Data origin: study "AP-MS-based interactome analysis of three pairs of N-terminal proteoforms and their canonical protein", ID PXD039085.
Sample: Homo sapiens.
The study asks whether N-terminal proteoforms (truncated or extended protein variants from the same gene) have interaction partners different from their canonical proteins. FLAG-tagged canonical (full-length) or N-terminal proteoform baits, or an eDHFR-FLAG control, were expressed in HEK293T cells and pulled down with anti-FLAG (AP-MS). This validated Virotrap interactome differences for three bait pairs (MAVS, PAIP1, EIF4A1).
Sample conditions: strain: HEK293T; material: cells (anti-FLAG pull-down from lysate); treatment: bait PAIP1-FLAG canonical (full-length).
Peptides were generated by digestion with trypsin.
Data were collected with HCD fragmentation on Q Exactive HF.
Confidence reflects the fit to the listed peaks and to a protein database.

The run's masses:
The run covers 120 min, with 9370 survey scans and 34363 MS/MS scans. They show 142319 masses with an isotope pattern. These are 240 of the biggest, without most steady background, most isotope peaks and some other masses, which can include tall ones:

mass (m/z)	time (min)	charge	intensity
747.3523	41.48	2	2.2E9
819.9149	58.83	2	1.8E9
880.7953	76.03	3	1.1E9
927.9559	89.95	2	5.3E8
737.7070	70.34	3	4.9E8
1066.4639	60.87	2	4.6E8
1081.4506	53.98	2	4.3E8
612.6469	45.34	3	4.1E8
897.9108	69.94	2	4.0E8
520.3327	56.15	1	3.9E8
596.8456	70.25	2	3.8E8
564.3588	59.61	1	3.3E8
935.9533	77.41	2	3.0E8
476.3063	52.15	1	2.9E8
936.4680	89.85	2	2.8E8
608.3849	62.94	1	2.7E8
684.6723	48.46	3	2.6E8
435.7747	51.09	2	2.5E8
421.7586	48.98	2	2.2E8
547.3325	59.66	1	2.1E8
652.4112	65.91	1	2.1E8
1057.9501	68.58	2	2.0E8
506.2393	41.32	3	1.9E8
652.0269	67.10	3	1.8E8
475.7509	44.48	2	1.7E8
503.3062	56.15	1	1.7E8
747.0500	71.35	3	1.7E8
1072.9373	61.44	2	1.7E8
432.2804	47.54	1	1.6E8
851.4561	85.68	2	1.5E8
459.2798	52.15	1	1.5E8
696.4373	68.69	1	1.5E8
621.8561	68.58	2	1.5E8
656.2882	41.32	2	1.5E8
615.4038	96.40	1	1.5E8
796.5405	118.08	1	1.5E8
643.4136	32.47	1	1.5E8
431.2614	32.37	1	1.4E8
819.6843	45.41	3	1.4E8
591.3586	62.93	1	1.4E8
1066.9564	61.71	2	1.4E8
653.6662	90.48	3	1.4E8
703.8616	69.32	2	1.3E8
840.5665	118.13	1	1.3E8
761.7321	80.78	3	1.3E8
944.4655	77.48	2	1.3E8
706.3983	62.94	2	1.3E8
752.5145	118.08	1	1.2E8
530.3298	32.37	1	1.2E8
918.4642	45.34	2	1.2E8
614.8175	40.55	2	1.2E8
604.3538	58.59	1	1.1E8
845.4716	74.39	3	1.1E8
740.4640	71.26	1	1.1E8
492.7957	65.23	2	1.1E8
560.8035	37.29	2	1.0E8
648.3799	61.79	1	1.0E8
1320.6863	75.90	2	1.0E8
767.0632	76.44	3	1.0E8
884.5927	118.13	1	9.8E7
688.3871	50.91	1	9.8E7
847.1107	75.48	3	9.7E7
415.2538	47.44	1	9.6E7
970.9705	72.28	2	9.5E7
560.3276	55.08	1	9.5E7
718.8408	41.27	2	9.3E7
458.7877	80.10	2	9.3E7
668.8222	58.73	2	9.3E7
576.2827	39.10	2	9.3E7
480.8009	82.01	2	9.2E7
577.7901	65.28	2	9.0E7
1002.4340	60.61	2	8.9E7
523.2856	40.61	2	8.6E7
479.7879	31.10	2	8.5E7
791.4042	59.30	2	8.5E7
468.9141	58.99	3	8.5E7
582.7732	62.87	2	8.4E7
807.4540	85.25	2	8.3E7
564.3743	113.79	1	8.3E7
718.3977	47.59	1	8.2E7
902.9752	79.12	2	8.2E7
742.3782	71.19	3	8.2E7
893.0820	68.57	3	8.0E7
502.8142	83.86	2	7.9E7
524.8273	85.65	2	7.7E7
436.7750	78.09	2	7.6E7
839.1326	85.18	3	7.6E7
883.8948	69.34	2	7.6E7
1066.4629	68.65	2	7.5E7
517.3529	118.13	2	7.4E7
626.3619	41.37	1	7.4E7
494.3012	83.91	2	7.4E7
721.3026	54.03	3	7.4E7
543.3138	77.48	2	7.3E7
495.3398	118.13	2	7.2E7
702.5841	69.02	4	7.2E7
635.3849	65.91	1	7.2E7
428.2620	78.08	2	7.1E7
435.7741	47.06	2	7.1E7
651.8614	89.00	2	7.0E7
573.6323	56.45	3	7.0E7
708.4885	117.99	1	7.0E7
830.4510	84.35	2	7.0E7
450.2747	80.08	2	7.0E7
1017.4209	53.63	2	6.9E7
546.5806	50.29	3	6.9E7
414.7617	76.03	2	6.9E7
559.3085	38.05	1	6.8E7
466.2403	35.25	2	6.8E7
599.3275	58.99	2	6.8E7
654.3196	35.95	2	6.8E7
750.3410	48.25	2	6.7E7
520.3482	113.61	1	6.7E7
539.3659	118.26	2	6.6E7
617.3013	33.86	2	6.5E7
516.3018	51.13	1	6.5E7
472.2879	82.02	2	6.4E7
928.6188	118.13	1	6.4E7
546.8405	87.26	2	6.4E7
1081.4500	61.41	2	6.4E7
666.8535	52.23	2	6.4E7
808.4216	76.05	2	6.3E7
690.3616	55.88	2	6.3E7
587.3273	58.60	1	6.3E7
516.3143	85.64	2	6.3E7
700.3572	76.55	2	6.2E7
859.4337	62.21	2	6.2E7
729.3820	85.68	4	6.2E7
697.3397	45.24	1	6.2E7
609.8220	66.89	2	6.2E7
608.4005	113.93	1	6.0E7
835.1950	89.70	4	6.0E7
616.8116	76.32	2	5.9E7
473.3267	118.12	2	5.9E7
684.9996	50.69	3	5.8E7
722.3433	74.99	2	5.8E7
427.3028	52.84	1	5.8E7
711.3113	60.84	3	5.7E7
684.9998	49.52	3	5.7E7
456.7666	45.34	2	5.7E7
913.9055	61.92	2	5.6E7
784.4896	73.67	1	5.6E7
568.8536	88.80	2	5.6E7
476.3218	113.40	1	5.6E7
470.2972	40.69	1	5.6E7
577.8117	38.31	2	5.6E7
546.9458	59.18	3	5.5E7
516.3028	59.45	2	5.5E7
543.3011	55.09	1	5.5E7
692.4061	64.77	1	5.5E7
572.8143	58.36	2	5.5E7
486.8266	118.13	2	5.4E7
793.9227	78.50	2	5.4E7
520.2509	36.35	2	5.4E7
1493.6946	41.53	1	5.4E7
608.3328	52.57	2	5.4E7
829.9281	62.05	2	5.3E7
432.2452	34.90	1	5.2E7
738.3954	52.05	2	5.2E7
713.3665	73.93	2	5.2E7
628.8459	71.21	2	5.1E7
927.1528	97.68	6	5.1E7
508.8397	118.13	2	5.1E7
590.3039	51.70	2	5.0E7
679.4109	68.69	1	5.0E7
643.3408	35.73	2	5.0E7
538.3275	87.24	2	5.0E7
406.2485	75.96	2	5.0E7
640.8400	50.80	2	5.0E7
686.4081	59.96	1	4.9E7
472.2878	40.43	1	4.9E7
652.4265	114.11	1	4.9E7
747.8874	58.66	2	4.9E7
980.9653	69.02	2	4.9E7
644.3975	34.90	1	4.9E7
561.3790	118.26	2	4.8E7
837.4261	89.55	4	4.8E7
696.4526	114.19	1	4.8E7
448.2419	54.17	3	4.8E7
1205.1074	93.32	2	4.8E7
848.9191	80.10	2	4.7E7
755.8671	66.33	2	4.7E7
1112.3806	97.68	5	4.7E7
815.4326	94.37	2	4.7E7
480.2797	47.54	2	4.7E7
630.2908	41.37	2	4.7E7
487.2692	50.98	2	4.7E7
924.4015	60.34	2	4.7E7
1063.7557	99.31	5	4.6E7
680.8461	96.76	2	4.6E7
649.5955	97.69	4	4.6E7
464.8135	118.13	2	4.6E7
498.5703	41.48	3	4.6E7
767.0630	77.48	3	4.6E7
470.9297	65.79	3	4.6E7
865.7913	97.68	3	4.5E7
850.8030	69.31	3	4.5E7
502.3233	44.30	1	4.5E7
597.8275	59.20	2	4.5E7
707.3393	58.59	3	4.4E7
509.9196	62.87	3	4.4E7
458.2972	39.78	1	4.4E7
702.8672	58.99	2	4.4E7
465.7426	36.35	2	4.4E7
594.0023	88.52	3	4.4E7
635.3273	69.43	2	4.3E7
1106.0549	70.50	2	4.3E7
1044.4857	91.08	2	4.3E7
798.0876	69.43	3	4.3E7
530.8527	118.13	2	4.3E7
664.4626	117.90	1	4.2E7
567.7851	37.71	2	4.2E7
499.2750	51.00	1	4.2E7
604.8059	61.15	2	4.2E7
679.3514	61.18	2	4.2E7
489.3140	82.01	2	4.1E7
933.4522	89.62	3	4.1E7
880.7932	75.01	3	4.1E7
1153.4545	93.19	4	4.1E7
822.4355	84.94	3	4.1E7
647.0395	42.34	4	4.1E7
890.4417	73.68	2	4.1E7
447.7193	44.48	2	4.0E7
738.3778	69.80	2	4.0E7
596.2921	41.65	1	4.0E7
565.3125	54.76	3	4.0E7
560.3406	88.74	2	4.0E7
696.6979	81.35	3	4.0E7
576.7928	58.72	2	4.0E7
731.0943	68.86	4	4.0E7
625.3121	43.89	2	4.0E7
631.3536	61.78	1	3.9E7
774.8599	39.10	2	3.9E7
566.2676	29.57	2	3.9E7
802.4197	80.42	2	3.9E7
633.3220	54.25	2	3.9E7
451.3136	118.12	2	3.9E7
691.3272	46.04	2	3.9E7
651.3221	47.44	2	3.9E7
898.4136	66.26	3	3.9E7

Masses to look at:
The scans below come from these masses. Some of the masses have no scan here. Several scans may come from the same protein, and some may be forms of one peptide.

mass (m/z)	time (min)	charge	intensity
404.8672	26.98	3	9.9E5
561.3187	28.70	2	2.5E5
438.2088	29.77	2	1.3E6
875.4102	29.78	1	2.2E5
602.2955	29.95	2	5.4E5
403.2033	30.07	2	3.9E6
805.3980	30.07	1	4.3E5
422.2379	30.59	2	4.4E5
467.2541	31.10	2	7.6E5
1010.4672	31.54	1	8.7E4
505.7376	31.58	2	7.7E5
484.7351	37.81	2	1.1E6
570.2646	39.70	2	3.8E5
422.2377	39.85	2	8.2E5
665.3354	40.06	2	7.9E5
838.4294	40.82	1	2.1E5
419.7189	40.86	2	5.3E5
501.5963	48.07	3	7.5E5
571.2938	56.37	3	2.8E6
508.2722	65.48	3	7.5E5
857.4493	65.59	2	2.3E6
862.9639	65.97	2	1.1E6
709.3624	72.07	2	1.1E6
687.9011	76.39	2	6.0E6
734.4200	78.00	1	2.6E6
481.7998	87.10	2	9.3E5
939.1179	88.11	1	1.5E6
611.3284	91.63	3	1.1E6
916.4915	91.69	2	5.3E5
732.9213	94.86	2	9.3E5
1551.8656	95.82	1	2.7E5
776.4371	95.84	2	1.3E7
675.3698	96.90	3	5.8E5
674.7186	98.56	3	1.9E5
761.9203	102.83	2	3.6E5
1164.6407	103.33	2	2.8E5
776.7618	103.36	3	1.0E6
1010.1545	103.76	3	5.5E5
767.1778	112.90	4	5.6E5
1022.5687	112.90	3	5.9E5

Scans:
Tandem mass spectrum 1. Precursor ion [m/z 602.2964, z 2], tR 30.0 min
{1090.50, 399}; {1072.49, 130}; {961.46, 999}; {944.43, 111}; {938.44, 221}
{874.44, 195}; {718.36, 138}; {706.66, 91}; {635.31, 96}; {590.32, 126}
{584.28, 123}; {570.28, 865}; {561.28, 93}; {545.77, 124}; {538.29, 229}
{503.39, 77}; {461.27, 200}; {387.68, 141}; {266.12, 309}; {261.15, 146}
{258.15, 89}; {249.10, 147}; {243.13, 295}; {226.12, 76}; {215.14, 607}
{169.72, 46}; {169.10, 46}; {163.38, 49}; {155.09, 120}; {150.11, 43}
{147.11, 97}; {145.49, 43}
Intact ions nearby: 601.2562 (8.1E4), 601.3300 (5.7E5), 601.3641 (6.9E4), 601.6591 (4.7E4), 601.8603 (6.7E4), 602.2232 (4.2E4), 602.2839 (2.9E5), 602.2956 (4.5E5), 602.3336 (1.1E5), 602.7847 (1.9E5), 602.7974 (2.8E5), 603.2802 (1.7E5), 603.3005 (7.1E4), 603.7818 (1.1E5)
Peaks accounted for: y1 +K (147.11), y2 +N (261.15), y4 +SL (461.27), y5 +E (590.32), y8 +DQQ (961.46), y9 +E (1090.50), b2 +IE (243.13), y8-NH3 (944.43), y9-H2O (1072.49), a2 (215.14)
Interpretation: IEDQQESLNK (prob. 0.99)

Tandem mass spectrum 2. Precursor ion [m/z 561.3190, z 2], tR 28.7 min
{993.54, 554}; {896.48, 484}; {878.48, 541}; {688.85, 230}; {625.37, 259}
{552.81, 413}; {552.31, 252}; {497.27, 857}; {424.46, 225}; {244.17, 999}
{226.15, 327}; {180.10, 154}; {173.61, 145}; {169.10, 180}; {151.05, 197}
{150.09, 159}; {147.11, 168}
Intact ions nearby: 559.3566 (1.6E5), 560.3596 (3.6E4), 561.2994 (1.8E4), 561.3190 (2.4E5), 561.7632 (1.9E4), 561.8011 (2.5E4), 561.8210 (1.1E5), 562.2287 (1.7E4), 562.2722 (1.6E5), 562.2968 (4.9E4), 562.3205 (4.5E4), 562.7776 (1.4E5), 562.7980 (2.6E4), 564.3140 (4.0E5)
Peaks accounted for: y1 +K (147.11), y2 +P (244.17), y7 (625.37), y10 +AEA (896.48), y11 +P (993.54), b2 +KP (226.15), b5 +AEA (497.27), b10 (878.48), precursor-H2O++ (552.31), precursor-NH3++ (552.81), internal PA (169.10)
Interpretation: KPAEAPAAAAPK (prob. 0.90)

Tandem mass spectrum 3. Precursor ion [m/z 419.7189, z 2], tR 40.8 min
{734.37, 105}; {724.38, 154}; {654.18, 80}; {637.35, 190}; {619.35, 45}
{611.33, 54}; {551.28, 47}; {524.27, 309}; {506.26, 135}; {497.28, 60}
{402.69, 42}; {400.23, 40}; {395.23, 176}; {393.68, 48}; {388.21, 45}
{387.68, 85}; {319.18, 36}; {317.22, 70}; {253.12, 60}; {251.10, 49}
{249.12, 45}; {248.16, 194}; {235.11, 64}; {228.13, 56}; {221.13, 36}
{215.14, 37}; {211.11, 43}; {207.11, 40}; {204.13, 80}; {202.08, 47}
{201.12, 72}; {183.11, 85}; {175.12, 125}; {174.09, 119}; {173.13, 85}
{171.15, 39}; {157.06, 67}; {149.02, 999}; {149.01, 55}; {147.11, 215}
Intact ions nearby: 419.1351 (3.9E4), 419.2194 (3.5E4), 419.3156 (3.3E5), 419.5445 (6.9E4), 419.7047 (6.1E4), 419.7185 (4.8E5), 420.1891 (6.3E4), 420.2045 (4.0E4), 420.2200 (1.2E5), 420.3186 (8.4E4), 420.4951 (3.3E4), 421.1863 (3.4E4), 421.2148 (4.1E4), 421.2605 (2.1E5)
Peaks accounted for: y1 +K (147.11), y2 +T (248.16), y3 +F (395.23), y4 +E (524.27), y5 +L (637.35), y5++ (319.18), y6 +S (724.38), b2 +NS (202.08), y4-H2O (506.26), y5-H2O (619.35), a2 (174.09)
Interpretation: NSLEFTK (prob. 0.99)

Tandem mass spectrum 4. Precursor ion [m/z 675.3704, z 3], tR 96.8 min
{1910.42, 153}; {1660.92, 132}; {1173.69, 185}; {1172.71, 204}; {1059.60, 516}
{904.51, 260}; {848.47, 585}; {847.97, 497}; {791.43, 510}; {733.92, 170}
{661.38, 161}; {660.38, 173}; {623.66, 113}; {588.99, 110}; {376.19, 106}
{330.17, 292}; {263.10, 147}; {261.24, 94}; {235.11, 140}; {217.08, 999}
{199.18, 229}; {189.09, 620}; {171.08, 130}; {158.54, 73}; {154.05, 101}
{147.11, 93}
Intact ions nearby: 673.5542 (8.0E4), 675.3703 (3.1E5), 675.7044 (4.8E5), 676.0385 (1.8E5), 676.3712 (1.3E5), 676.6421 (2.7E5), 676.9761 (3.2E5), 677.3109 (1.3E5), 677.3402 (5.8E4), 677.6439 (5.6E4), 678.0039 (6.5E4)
Peaks accounted for: y1 +K (147.11), y10 (1059.60), y12++ +FL (660.38), y13++ +F (733.92), y14++ +D (791.43), y15++ +I (847.97), y16++ +I (904.51), b2 +SE (217.08), b3 +I (330.17), a2 (189.09), internal DF-CO (235.11), internal DF (263.10), internal IDF (376.19), y15++ M+1 (848.47)
Interpretation: SEIIDFFLGASLKDEVLK (prob. 0.90)

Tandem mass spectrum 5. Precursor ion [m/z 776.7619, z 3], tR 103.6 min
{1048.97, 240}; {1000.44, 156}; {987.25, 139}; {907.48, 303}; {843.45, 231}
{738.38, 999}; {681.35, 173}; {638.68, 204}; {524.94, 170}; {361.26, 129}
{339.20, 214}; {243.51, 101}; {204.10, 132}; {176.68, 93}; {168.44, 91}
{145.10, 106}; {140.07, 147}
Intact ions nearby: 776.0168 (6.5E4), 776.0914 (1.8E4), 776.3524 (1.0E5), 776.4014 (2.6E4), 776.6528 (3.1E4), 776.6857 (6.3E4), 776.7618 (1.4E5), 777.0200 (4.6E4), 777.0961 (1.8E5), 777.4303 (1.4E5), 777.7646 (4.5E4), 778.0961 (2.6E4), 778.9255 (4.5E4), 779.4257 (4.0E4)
Peaks accounted for: y2 +NA (204.10), b13++ (738.38), b15++ +PL (843.45), b16++ +Q (907.48)
Interpretation: HAFEIIHLLTGENPLQVLVNA (prob. 0.90)

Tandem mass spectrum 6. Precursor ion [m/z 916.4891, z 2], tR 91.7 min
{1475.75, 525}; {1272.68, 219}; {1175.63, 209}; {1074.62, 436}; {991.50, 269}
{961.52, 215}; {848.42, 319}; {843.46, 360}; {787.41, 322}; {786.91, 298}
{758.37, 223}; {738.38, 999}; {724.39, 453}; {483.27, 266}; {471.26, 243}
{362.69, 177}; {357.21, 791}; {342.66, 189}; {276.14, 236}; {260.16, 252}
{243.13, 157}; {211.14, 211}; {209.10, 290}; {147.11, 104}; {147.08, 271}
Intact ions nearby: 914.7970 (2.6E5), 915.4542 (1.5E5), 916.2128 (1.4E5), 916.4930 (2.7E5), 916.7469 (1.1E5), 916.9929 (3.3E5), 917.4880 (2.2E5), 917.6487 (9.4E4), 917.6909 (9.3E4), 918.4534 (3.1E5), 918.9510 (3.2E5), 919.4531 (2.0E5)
Peaks accounted for: y1 +Q (147.08), y2 +L (260.16), y3 +P (357.21), y4 +N (471.26), y7 +TGE (758.37), b2 +HA (209.10), b8 (961.52), b9 +L (1074.62), b13 (1475.75), b13++ (738.38), b14++ +P (786.91), b15++ +L (843.46), y2-NH3 (243.13), internal PL (211.14), b14++ M+1 (787.41)
Interpretation: HAFEIIHLLTGENPLQ (prob. 0.90)

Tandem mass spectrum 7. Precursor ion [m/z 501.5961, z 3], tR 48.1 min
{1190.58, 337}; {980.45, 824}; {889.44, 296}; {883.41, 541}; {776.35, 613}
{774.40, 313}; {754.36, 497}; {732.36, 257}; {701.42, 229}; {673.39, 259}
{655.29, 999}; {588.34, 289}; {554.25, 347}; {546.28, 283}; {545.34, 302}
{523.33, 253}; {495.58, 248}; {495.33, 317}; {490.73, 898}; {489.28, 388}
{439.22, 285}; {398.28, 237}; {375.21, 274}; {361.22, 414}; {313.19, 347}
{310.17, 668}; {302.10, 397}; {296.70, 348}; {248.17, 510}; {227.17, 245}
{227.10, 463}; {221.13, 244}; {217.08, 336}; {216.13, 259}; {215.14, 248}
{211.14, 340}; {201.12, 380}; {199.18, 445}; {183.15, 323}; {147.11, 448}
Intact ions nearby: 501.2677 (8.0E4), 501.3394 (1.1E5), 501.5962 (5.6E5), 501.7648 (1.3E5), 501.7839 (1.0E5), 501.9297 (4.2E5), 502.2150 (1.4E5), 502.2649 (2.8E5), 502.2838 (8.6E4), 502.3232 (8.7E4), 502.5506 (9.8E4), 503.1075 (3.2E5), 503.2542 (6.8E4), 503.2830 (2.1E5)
Peaks accounted for: y1 +K (147.11), y2 +Y (310.17), y3 +E (439.22), y4 +D (554.25), y5 +T (655.29), y6 +V (754.36), y7 +E (883.41), y8++ +P (490.73), b3 +PSK (313.19), b5 +PL (523.33), b7++ +PE (375.21), a5 (495.33), internal PL-CO (183.15), internal VT (201.12), internal PL (211.14), internal SK (216.13), internal TD (217.08), internal PE (227.10)
Interpretation: PSKPLPEVTDEYK (prob. 0.99)

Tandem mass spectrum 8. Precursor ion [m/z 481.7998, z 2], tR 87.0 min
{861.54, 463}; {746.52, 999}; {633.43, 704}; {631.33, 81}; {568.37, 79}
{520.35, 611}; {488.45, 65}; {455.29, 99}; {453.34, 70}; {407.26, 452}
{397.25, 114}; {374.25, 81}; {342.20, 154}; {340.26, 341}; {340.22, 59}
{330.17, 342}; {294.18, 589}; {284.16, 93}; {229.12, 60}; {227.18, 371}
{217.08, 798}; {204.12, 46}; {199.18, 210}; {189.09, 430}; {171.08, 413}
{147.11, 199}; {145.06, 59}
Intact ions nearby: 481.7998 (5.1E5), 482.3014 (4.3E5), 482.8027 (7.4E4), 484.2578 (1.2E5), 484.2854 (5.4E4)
Peaks accounted for: y1 +K (147.11), y2 +F (294.18), y3 +L (407.26), y4 +I (520.35), y5 +L (633.43), y6 +L (746.52), y7 +D (861.54), b2 +TD (217.08), b3 +L (330.17), a2 (189.09), internal LL-CO (199.18), internal LL (227.18), internal DL (229.12), internal LLI (340.26), internal DLL (342.20), internal LLIL (453.34), internal DLLI (455.29)
Interpretation: TDLLILFK (prob. 0.99)

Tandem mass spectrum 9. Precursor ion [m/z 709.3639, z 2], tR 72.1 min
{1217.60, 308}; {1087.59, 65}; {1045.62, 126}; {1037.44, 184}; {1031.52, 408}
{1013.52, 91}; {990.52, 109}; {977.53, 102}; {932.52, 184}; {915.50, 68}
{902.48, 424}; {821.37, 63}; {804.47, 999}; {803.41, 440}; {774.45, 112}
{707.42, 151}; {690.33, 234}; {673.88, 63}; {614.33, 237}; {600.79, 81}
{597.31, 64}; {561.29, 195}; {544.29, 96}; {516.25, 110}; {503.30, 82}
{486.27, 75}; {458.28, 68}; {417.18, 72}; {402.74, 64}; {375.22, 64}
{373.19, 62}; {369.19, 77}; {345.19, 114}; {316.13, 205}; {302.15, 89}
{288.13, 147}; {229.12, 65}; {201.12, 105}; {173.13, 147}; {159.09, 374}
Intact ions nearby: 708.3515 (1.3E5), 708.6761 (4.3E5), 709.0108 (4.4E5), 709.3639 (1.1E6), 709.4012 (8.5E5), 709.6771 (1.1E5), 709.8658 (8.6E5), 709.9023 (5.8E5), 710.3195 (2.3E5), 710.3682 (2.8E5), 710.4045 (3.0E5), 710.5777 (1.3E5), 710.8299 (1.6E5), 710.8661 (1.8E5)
Peaks accounted for: y3 +VEK (375.22), y5 +GE (561.29), y6 +E (690.33), y7 +L (803.41), y8 +V (902.48), y9 +E (1031.52), y10 +W (1217.60), b2 +VT (201.12), b4 +WE (516.25), y9-H2O (1013.52), y10-NH3++ (600.79), b3-H2O (369.19), a2 (173.13), internal EV (229.12), internal TW (288.13), internal WE (316.13), internal TWE (417.18), immonium W (159.09)
Interpretation: VTWEVLEGEVEK (prob. 0.99)

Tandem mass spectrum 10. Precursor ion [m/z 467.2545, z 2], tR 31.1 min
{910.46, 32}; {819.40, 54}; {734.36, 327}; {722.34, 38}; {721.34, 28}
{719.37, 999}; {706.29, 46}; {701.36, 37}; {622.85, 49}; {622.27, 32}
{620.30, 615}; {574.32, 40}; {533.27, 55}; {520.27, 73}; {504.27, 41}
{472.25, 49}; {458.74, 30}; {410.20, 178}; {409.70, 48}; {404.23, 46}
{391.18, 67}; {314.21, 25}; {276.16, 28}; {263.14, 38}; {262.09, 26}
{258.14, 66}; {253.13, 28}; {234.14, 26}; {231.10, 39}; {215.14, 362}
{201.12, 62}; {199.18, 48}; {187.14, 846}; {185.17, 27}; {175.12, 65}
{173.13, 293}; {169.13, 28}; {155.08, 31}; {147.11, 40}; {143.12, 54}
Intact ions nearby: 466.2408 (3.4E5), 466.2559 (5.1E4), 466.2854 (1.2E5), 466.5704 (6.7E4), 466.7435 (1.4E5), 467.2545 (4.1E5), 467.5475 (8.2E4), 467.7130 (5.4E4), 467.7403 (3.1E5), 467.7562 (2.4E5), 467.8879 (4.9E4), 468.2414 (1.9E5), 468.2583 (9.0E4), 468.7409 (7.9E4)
Peaks accounted for: y1 +R (175.12), y3 +QT (404.23), y4 +E (533.27), y5 +S (620.30), y6 +V (719.37), b2 +TL (215.14), b3 +V (314.21), y6-H2O (701.36), a2 (187.14), precursor-NH3++ (458.74)
Interpretation: TLVSEQTR (prob. 0.99)

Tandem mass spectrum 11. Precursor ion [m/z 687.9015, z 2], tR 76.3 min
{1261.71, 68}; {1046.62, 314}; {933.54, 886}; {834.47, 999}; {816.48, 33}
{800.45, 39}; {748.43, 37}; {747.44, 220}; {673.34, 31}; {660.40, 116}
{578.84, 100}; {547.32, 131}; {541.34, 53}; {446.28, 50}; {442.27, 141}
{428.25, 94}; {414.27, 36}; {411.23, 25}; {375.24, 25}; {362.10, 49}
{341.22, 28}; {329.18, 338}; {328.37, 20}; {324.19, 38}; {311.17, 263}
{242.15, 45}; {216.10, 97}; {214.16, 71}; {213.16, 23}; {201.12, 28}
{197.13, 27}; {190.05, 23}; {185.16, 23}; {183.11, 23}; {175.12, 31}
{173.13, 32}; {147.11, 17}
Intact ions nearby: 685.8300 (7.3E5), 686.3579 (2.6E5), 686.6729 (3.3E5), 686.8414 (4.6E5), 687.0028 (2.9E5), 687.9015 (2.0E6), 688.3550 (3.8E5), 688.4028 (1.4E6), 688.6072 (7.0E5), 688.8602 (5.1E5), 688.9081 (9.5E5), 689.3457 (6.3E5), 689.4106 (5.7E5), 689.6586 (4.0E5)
Peaks accounted for: y1 +R (175.12), y3 +SL (375.24), y4 +A (446.28), y5 +T (547.32), y6 +I (660.40), y7 +S (747.44), y8 +S (834.47), y9 +V (933.54), y10 +I (1046.62), y12 +SQ (1261.71), b2 +IS (201.12), b3 +Q (329.18), b4 +I (442.27), b5 +V (541.34), y11-H2O++ (578.84), b2-H2O (183.11), b3-H2O (311.17), a2 (173.13), a4 (414.27), internal IV-CO (185.16), internal IV (213.16), internal QI-CO (214.16), internal SQ (216.10), internal QI (242.15), internal QIV (341.22), internal SQIV (428.25)
Interpretation: ISQIVSSITASLR (prob. 0.99)

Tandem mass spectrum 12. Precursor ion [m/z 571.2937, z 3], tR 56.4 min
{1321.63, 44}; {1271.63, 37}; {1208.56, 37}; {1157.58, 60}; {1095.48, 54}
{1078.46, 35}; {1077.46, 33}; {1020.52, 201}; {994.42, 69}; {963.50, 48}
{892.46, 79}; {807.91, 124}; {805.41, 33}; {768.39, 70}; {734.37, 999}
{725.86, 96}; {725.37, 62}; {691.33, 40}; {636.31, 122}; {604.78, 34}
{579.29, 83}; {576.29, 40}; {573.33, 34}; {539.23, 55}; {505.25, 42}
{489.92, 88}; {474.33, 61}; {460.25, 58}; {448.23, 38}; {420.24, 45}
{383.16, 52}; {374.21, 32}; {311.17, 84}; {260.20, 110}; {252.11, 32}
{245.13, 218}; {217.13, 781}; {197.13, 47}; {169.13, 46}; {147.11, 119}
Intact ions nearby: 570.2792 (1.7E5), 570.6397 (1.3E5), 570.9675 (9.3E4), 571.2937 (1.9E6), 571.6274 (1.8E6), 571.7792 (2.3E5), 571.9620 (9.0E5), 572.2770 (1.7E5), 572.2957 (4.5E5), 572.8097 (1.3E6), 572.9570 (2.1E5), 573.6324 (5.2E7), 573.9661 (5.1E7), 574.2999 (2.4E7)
Peaks accounted for: y1 +K (147.11), y2 +L (260.20), y4 +TL (474.33), y8 (892.46), y9 +A (963.50), y10 +G (1020.52), y11 +H (1157.58), y11++ (579.29), y12 +N (1271.63), y12++ (636.31), y14++ +PV (734.37), y14+++ (489.92), y15++ +F (807.91), b2 +PF (245.13), y14-H2O++ (725.37), y14-NH3++ (725.86), a2 (217.13), internal PV-CO (169.13), internal PV (197.13), internal NH (252.11), internal PVN (311.17), internal PVNH (448.23), internal PVNHG (505.25), internal PVNHGA (576.29)
Interpretation: PFPVNHGASSEDTLLK (prob. 0.99)

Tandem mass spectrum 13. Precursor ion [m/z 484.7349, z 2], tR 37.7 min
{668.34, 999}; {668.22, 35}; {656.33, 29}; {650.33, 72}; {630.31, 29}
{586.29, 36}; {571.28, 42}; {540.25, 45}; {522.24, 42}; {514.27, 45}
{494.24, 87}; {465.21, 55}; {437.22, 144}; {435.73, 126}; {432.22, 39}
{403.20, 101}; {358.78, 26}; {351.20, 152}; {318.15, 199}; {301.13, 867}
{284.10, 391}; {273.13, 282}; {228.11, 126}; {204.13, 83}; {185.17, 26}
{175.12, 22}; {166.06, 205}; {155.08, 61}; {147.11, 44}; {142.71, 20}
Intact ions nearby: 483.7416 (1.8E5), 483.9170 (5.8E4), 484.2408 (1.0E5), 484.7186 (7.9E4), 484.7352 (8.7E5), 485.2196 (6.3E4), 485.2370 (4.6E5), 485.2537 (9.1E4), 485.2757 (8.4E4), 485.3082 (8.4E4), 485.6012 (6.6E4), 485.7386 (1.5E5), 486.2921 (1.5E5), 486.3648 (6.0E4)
Peaks accounted for: y1 +K (147.11), y2 +G (204.13), y3 +F (351.20), y6 +PGY (668.34), y7++ +H (403.20), b2 +YH (301.13), a2 (273.13), internal PG (155.08), internal PGY (318.15), internal PGYF (465.21), internal PGYFG (522.24)
Interpretation: YHPGYFGK (prob. 0.99)

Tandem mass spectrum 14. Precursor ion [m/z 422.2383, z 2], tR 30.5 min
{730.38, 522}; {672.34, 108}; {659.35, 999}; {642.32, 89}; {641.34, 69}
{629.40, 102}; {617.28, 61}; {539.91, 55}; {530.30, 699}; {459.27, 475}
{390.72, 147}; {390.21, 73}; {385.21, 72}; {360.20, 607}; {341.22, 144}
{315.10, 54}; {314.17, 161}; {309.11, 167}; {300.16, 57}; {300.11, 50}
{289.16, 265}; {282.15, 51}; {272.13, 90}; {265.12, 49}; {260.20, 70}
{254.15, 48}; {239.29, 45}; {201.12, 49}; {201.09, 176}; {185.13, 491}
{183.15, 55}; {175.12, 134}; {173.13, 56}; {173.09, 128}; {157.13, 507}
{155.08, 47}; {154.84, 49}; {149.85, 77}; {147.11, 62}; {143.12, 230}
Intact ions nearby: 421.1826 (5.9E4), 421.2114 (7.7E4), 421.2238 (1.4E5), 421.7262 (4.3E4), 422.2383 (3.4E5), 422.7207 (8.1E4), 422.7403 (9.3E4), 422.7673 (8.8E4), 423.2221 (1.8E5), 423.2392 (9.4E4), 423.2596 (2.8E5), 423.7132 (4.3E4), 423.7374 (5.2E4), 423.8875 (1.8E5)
Peaks accounted for: y1 +R (175.12), y3 +GG (289.16), y4 +A (360.20), y5 +V (459.27), y6 +A (530.30), y7 +E (659.35), y8 +A (730.38), b2 +LA (185.13), b3 +E (314.17), b4 +A (385.21), y7-H2O (641.34), y7-NH3 (642.32), a2 (157.13), internal AE-CO (173.09), internal AE (201.09), internal EAV-H2O (282.15), internal EAV (300.16)
Interpretation: LAEAVAGGR (prob. 0.99)

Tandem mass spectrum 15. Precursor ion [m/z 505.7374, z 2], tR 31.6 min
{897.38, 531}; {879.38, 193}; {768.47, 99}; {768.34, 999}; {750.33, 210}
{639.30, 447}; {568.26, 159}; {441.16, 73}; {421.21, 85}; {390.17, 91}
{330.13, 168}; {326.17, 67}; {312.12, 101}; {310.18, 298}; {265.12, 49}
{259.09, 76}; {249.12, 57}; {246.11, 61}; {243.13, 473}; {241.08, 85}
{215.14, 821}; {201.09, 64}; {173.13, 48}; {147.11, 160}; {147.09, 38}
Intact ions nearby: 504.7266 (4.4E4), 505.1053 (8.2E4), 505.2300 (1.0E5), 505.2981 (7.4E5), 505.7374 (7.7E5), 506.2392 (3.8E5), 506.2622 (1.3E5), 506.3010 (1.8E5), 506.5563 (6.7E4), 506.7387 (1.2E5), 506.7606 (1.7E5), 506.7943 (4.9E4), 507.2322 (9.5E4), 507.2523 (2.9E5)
Peaks accounted for: y1 +K (147.11), y2 +Y (310.18), y4 +EE (568.26), y5 +A (639.30), y6 +E (768.34), y7 +E (897.38), b2 +LE (243.13), y3-H2O (421.21), y6-H2O (750.33), y7-H2O (879.38), a2 (215.14), internal EA (201.09), internal EE-H2O (241.08), internal EE (259.09), internal EEA-H2O (312.12), internal EEA (330.13)
Interpretation: LEEAEEYK (prob. 0.99)

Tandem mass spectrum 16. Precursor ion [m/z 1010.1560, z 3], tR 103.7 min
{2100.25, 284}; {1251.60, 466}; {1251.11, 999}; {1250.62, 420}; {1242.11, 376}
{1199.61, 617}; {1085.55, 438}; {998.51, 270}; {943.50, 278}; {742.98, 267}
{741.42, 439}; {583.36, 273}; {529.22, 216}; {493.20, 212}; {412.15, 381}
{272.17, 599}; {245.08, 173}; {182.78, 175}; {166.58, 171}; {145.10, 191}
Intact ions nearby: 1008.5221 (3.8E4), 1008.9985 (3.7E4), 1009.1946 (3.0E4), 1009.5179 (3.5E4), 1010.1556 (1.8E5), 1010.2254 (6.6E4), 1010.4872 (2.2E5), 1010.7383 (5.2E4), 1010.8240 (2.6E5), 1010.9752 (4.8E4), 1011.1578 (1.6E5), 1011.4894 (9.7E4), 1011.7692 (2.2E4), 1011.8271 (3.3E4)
Peaks accounted for: y2 +PR (272.17), y5 +PTL (583.36), y7 +TG (741.42), y9 +QE (998.51), y10 +S (1085.55), y11 +N (1199.61), y23++ (1250.62), b2 +ED (245.08), b5 +ANV (529.22), y23-NH3++ (1242.11), b4-H2O (412.15), y23++ M+1 (1251.11)
Interpretation: EDANVFASAMMHALEVLNSQETGPTLPR (prob. 0.90)

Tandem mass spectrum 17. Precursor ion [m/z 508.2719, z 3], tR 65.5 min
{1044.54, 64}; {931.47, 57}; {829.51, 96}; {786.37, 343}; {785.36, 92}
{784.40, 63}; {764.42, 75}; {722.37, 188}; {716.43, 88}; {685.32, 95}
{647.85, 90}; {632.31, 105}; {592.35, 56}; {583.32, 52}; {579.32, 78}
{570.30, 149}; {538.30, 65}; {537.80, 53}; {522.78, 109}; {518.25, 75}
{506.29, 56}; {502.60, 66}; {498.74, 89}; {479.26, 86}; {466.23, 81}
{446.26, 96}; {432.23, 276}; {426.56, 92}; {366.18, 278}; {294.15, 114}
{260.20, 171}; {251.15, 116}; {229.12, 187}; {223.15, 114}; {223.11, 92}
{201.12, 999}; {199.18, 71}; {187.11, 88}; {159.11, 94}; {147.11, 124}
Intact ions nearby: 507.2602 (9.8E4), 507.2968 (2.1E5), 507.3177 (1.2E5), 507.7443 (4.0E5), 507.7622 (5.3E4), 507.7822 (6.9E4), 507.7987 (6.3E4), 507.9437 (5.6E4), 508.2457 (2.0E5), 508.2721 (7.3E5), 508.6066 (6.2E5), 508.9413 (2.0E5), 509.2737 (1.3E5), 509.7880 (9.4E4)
Peaks accounted for: y1 +K (147.11), y2 +I (260.20), y4 +GE (446.26), y5 +H (583.32), y7 +SN (784.40), y8 +F (931.47), y8++ (466.23), y9 +L (1044.54), y9++ (522.78), y10++ +I (579.32), y11++ +H (647.85), y11+++ (432.23), b2 +DL (229.12), b3 +H (366.18), b4 +I (479.26), b5 +L (592.35), b11++ (632.31), a2 (201.12), precursor-NH3+++ (502.60), internal LH-CO (223.15), internal LH (251.15)
Interpretation: DLHILFSNHGEIK (prob. 0.99)

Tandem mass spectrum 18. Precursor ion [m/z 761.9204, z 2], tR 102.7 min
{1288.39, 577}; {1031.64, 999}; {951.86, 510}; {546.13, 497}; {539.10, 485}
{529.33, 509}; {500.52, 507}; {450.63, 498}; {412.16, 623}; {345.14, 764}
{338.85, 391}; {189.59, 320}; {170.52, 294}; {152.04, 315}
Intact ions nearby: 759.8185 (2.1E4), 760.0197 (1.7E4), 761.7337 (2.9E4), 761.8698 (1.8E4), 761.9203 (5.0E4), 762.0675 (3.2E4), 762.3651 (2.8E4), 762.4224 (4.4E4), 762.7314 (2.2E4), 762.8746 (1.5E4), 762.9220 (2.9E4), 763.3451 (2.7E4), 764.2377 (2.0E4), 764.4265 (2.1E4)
Peaks accounted for: y9 (1031.64), b3 +TDQ (345.14)
Interpretation: TDQFPLFLIIMGK (prob. 0.55) / another sequence or form (prob. 0.45)

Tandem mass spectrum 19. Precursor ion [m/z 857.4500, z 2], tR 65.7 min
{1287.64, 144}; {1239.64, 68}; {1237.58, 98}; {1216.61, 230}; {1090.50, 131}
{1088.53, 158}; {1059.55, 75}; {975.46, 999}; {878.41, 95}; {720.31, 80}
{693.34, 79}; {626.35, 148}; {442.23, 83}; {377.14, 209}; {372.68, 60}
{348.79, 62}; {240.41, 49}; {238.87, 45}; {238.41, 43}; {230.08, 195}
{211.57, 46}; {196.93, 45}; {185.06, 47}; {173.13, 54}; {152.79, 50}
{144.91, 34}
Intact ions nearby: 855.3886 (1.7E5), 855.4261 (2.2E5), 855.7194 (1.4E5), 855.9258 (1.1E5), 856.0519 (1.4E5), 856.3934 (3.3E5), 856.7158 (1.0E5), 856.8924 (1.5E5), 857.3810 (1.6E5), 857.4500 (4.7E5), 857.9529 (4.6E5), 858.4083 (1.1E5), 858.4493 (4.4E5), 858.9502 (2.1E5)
Peaks accounted for: y6 (693.34), y8 +NA (878.41), y9 +P (975.46), y10 +L (1088.53), y12 +GA (1216.61), y13 +A (1287.64), b7 (626.35)
Interpretation: ALLEAGALPNAPNSYGR (prob. 0.90)

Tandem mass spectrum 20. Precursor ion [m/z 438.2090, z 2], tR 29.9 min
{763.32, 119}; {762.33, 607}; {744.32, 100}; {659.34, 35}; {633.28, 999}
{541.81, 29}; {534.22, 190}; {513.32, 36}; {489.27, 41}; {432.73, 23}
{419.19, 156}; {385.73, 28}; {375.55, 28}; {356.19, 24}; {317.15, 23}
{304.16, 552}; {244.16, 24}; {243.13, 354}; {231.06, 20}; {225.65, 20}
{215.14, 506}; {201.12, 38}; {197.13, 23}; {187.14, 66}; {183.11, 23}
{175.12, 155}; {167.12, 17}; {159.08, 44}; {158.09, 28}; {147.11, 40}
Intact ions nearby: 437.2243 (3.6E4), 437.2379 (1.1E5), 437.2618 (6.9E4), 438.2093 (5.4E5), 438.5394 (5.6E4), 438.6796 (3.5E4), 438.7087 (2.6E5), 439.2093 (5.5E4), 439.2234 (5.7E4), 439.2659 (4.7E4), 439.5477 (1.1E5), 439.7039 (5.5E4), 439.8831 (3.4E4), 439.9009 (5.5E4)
Peaks accounted for: y1 +R (175.12), y2 +E (304.16), y3 +D (419.19), y4 +D (534.22), y5 +V (633.28), y5++ (317.15), y6 +E (762.33), b2 +IE (243.13), y1-NH3 (158.09), y6-H2O (744.32), a2 (215.14), internal DD (231.06)
Interpretation: IEVDDER (prob. 0.99)

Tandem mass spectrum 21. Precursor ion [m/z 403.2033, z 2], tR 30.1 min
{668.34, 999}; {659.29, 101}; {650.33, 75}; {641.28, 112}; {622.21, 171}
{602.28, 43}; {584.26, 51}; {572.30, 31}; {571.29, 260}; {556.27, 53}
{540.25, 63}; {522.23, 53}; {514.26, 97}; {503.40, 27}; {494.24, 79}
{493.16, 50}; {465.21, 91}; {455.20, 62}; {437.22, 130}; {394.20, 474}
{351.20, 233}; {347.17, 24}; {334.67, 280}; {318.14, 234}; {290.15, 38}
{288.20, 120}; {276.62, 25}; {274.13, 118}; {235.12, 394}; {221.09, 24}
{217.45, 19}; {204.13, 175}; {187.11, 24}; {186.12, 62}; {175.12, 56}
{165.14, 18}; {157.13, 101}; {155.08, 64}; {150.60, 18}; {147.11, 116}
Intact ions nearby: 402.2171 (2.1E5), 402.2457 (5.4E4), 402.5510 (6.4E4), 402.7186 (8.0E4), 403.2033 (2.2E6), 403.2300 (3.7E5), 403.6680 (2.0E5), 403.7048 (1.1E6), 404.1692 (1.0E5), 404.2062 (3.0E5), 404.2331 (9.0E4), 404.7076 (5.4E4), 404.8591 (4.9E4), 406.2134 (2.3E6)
Compared with scan 13, this peptide measures about 163.06 Da lighter. Shared peaks include scan 13's y1, y2, y3 and y6.
Peaks accounted for: y1 +K (147.11), y2 +G (204.13), y3 +F (351.20), y4 +Y (514.26), y5 +G (571.29), y6 +P (668.34), y6++ (334.67), b2 +HP (235.12), b4 +GY (455.20), b5 +F (602.28), b6 +G (659.29), y2-H2O (186.12), y2-NH3 (187.11), b3-H2O (274.13), b5-H2O (584.26), b6-H2O (641.28), precursor-H2O++ (394.20), internal PG (155.08), internal GY (221.09), internal PGY (318.14), internal PGYF (465.21), internal PGYFG (522.23)
Interpretation: HPGYFGK (prob. 0.99)

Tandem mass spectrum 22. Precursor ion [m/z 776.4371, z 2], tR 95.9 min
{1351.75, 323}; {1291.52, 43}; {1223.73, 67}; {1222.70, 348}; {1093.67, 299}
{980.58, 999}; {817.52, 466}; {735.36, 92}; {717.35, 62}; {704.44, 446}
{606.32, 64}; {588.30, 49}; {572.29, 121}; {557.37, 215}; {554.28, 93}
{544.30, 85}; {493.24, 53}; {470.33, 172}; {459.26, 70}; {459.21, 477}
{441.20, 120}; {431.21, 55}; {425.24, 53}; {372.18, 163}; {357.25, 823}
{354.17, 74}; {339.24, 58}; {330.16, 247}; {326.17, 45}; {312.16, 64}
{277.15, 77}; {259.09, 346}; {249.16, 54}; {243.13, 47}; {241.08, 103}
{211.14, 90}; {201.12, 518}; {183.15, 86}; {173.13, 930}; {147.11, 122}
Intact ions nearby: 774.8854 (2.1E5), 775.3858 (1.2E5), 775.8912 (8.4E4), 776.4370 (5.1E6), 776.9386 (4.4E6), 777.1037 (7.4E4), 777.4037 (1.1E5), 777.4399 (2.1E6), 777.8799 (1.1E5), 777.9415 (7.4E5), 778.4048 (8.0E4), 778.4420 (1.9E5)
Peaks accounted for: y1 +K (147.11), y3 +PI (357.25), y4 +L (470.33), y5 +S (557.37), y6 +F (704.44), y7 +L (817.52), y8 +Y (980.58), y9 +I (1093.67), y10 +E (1222.70), y11 +E (1351.75), b2 +SL (201.12), b3 +E (330.16), b4 +E (459.21), b5 +I (572.29), b6 +Y (735.36), y3-H2O (339.24), b3-H2O (312.16), b4-H2O (441.20), b5-H2O (554.28), b6-H2O (717.35), a2 (173.13), a4 (431.21), a5 (544.30), internal LP-CO (183.15), internal LP (211.14), internal EE-H2O (241.08), internal LE (243.13), internal IY-CO (249.16), internal EE (259.09), internal IY (277.15), internal LEE-H2O (354.17), internal LEE (372.18)
Interpretation: SLEEIYLFSLPIK (prob. 0.99)

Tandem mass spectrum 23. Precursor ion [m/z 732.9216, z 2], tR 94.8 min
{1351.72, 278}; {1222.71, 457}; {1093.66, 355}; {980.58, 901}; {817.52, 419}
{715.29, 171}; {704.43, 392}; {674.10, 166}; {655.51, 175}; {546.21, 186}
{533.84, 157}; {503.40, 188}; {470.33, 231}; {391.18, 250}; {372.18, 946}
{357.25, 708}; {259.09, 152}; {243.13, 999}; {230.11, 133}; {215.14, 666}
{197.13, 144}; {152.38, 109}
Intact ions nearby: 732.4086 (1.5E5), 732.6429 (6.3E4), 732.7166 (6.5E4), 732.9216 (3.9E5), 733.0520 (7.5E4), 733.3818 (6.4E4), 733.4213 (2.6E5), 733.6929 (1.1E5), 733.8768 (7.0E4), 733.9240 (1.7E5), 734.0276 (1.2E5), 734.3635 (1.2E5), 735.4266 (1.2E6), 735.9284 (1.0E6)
Compared with scan 22, this peptide measures about 87.03 Da lighter. Recurring here: scan 22's y3, y4, y6, y7, y8, y9 and y10. Shifted by that mass: that scan's b3 to 243.13 (b2 here), b4 to 372.18 (b3 here).
Peaks accounted for: y3 +PIK (357.25), y4 +L (470.33), y6 +FS (704.43), y7 +L (817.52), y8 +Y (980.58), y9 +I (1093.66), y10 +E (1222.71), b2 +LE (243.13), b3 +E (372.18), a2 (215.14), internal EE (259.09)
Interpretation: LEEIYLFSLPIK (prob. 0.99)

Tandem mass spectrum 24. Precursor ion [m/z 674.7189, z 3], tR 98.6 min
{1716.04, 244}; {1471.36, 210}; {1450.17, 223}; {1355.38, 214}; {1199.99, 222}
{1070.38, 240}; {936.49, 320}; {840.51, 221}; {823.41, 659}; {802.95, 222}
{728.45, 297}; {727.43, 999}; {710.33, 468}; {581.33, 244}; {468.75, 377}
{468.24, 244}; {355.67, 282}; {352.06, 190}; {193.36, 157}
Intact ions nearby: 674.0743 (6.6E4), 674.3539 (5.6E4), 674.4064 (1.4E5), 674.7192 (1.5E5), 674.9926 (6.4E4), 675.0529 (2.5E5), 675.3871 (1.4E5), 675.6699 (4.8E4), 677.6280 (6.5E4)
Peaks accounted for: y7 (727.43), y8 +L (840.51), b7 (710.33), b7++ (355.67), b8 +I (823.41), b9 +L (936.49), b9++ (468.75), internal PGLAE (468.24), internal PGLAEI (581.33)
Interpretation: HSYPPGAILVFLPGLAEIK (prob. 0.90)

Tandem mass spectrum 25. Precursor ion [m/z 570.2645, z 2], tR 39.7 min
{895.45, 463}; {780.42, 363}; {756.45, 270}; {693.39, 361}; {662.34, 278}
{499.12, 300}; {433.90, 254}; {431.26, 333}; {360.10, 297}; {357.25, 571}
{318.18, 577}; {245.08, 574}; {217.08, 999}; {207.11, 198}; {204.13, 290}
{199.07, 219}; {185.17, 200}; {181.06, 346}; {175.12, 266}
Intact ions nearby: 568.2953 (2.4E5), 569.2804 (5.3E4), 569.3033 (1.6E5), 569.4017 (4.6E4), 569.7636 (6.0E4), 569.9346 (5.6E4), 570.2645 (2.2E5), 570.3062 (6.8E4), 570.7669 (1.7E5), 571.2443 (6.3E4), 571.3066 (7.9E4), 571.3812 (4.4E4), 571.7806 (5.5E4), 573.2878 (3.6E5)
Peaks accounted for: y2 +GK (204.13), y3 +N (318.18), y4 +I (431.26), y6 +YV (693.39), y7 +S (780.42), y8 +D (895.45), b2 +DE (245.08), b3 +D (360.10), a2 (217.08)
Interpretation: DEDSYVINGK (prob. 0.99)

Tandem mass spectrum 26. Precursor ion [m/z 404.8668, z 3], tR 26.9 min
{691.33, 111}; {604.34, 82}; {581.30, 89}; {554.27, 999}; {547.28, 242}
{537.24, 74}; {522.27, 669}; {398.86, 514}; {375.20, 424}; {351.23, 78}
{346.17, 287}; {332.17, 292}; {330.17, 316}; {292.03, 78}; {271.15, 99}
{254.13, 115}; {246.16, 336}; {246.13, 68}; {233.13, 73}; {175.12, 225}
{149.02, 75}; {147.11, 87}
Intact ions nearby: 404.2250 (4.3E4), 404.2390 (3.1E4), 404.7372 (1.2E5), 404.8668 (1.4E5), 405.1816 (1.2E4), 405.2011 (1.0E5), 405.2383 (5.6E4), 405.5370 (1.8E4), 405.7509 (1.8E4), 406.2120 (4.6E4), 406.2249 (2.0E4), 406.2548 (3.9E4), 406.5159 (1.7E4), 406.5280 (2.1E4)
Peaks accounted for: y1 +R (175.12), y2 +A (246.16), y3 +E (375.20), y4 +F (522.27), y5++ +H (330.17), b2 +NR (271.15), b5 +PAD (554.27), b6 +H (691.33), b6++ (346.17), b2-NH3 (254.13), b5-NH3 (537.24), precursor-H2O+++ (398.86)
Interpretation: NRPADHFEAR (prob. 0.99)

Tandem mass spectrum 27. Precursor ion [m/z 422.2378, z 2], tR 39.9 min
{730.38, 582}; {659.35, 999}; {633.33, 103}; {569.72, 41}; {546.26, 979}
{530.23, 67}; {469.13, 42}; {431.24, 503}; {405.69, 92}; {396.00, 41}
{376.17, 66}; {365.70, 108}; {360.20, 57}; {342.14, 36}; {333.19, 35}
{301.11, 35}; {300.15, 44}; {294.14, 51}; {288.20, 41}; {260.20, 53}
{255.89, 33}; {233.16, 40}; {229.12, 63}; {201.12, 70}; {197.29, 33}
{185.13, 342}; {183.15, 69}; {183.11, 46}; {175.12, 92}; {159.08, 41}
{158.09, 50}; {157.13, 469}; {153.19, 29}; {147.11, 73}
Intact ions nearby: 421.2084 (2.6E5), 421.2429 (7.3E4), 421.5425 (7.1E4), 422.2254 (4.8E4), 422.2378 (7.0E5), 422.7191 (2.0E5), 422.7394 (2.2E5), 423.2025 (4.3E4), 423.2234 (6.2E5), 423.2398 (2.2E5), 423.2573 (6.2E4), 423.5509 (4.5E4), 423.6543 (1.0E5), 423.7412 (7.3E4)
Peaks accounted for: y1 +R (175.12), y3 +NA (360.20), y4 +A (431.24), y5 +D (546.26), y6 +I (659.35), y7 +A (730.38), y7++ (365.70), b2 +LA (185.13), y1-NH3 (158.09), a2 (157.13), internal ID-CO (201.12), internal ID (229.12), internal AID (300.15), internal DAN (301.11)
Interpretation: LAIDANAR (prob. 0.99)

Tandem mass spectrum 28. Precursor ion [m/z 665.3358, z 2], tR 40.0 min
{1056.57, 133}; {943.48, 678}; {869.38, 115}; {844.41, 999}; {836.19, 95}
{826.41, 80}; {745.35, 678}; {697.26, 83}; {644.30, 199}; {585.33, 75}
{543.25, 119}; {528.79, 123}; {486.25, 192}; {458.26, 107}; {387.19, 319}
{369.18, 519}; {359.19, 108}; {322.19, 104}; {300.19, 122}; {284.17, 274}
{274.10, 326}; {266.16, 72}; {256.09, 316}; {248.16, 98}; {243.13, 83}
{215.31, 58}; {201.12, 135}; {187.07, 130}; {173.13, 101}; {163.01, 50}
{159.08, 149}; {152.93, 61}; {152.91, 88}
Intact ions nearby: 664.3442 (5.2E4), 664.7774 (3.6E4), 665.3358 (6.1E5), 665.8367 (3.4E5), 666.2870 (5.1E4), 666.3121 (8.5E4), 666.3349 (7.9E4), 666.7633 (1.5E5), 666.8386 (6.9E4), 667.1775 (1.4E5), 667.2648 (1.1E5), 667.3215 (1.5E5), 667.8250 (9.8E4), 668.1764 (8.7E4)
Peaks accounted for: y2 +HK (284.17), y5 +SGD (543.25), y6 +T (644.30), y7 +T (745.35), y8 +V (844.41), y9 +V (943.48), y10 +L (1056.57), y10++ (528.79), b2 +DA (187.07), b3 +S (274.10), b4 +L (387.19), b5 +V (486.25), b6 +V (585.33), y2-H2O (266.16), y8-H2O (826.41), b3-H2O (256.09), b4-H2O (369.18), a2 (159.08), a4 (359.19), a5 (458.26), internal SL-CO (173.13), internal SL (201.12), internal SLV (300.19)
Interpretation: DASLVVTTSGDHK (prob. 0.99)

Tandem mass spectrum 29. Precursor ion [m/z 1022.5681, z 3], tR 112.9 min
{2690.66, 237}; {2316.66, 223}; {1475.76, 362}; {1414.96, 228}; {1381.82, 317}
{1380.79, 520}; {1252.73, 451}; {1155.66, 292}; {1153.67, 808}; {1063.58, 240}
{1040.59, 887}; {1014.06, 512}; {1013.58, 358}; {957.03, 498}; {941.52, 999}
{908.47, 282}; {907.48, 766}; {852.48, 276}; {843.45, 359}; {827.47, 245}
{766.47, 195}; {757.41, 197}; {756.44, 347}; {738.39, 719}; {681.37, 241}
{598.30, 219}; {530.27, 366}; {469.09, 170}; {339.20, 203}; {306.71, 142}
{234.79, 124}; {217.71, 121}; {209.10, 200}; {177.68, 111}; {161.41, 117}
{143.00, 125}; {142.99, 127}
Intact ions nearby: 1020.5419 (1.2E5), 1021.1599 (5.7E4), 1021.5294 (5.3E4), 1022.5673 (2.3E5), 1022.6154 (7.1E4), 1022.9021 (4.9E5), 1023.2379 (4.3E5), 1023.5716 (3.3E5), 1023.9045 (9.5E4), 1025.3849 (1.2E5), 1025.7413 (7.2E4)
Relative to scan 5, the neutral mass is about 737.42 Da heavier. The peaks in common include that scan's b13++, b15++ and b16++. Moved by the same mass: that scan's y2 to 941.52 (y9 here).
Peaks accounted for: y5 (530.27), y7 +II (756.44), y8 +A (827.47), y9 +N (941.52), y10 +V (1040.59), y11 +L (1153.67), y12 +V (1252.73), y13 +Q (1380.79), b2 +HA (209.10), b5 +FEI (598.30), b12++ (681.37), b13 +N (1475.76), b13++ (738.39), b15++ +PL (843.45), b16++ +Q (907.48), b17++ +V (957.03), b18++ +L (1013.58), b21++ +VNA (1155.66), internal PLQ (339.20)
Interpretation: HAFEIIHLLTGENPLQVLVNAIINSGPR (prob. 0.90)

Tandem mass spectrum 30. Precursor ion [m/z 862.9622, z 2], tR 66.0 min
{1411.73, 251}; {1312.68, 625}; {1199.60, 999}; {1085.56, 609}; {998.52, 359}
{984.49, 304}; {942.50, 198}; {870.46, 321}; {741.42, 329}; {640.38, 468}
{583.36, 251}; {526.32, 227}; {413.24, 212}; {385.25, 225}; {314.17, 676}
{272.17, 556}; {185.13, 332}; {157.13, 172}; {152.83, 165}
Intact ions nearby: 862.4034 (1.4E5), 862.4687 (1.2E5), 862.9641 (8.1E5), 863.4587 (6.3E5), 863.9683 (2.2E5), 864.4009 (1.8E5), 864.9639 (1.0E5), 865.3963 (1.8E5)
Against scan 16, the neutral mass is about 1303.54 Da lighter. Shared peaks include scan 16's y2, y5, y7, y9 and y11.
Peaks accounted for: y2 +PR (272.17), y5 +PTL (583.36), y7 +TG (741.42), y8 +E (870.46), y9 +Q (998.52), y11 +NS (1199.60), y12 +L (1312.68), y13 +V (1411.73), b2 +AL (185.13), b3 +E (314.17), b4 +V (413.24), b5 +L (526.32), b6 +N (640.38), b9 +SQE (984.49), b10 +T (1085.56), a2 (157.13)
Interpretation: ALEVLNSQETGPTLPR (prob. 0.99)

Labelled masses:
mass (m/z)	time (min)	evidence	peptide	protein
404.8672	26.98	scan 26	NRPADHFEAR	ADI1
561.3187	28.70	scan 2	KPAEAPAAAAPK	DLST
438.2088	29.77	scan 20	IEVDDER	RPS6
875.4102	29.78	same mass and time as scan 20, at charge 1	IEVDDER	RPS6
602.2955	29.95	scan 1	IEDQQESLNK	SSB
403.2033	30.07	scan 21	HPGYFGK	RPL27A
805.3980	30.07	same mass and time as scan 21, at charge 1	HPGYFGK	RPL27A
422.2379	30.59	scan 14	LAEAVAGGR	UBA2
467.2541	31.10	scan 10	TLVSEQTR	RPL27A
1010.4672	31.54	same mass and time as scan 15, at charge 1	LEEAEEYK	TBCA
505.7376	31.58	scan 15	LEEAEEYK	TBCA
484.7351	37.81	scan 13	YHPGYFGK	RPL27A
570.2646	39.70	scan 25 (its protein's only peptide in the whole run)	DEDSYVINGK	ACAD11 (rests on one peptide)
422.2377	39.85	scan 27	LAIDANAR	KPNB1
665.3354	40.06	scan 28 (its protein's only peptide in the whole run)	DASLVVTTSGDHK	AAMP (rests on one peptide)
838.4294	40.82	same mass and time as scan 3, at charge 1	NSLEFTK	KPNB1
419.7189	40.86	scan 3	NSLEFTK	KPNB1
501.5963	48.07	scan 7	PSKPLPEVTDEYK	SSB
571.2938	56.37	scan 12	PFPVNHGASSEDTLLK	UCHL1
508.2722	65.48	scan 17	DLHILFSNHGEIK	SSB
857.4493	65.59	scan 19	ALLEAGALPNAPNSYGR	CDKN2A
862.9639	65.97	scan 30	ALEVLNSQETGPTLPR	ENAH
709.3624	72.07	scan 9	VTWEVLEGEVEK	SSB
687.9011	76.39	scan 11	ISQIVSSITASLR	TUBA1B (or a close relative)
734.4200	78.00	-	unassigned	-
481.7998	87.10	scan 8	TDLLILFK	SSB
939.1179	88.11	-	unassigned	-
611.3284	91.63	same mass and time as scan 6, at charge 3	HAFEIIHLLTGENPLQ	RPS5
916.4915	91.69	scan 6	HAFEIIHLLTGENPLQ	RPS5
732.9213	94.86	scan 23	LEEIYLFSLPIK	RPS2
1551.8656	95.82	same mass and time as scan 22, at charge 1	SLEEIYLFSLPIK	RPS2
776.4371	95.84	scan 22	SLEEIYLFSLPIK	RPS2
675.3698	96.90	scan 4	SEIIDFFLGASLKDEVLK	RPS2
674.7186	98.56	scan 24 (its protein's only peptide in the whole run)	HSYPPGAILVFLPGLAEIK	DHX57 (rests on one peptide)
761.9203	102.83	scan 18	TDQFPLFLIIMGK (uncertain)	FAF1, if the peptide is right
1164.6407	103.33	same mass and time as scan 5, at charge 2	HAFEIIHLLTGENPLQVLVNA	RPS5
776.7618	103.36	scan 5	HAFEIIHLLTGENPLQVLVNA	RPS5
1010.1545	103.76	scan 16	EDANVFASAMMHALEVLNSQETGPTLPR	ENAH
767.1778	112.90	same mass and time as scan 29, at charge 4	HAFEIIHLLTGENPLQVLVNAIINSGPR	RPS5
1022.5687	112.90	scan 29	HAFEIIHLLTGENPLQVLVNAIINSGPR	RPS5

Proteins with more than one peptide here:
- Scans 1, 7, 8, 9 and 17: 5 peptides of Lupus La protein (SSB, P05455). These scans cover residues 93-105, 178-185, 248-260, 301-312 and 319-328 of its 408 residues.
- Scans 3 and 27: 2 peptides of Importin subunit beta-1 (KPNB1, Q14974). These scans cover residues 81-88 and 200-206 of its 876 residues.
- Scans 4, 22 and 23: 3 peptides of Small ribosomal subunit protein uS5 (RPS2, P15880). These scans cover residues 77-89 and 91-108 of its 293 residues.
- Scans 5, 6 and 29: 3 peptides of Small ribosomal subunit protein uS7 (RPS5, P46782). These scans cover residues 95-122 of its 204 residues.
- Scans 10, 13 and 21: 3 peptides of Large ribosomal subunit protein uL15 (RPL27A, P46776). These scans cover residues 48-55 and 80-87 of its 148 residues.
- Scans 16 and 30: 2 peptides of Protein enabled homolog (ENAH, Q8N8S7). These scans cover residues 95-122 of its 591 residues.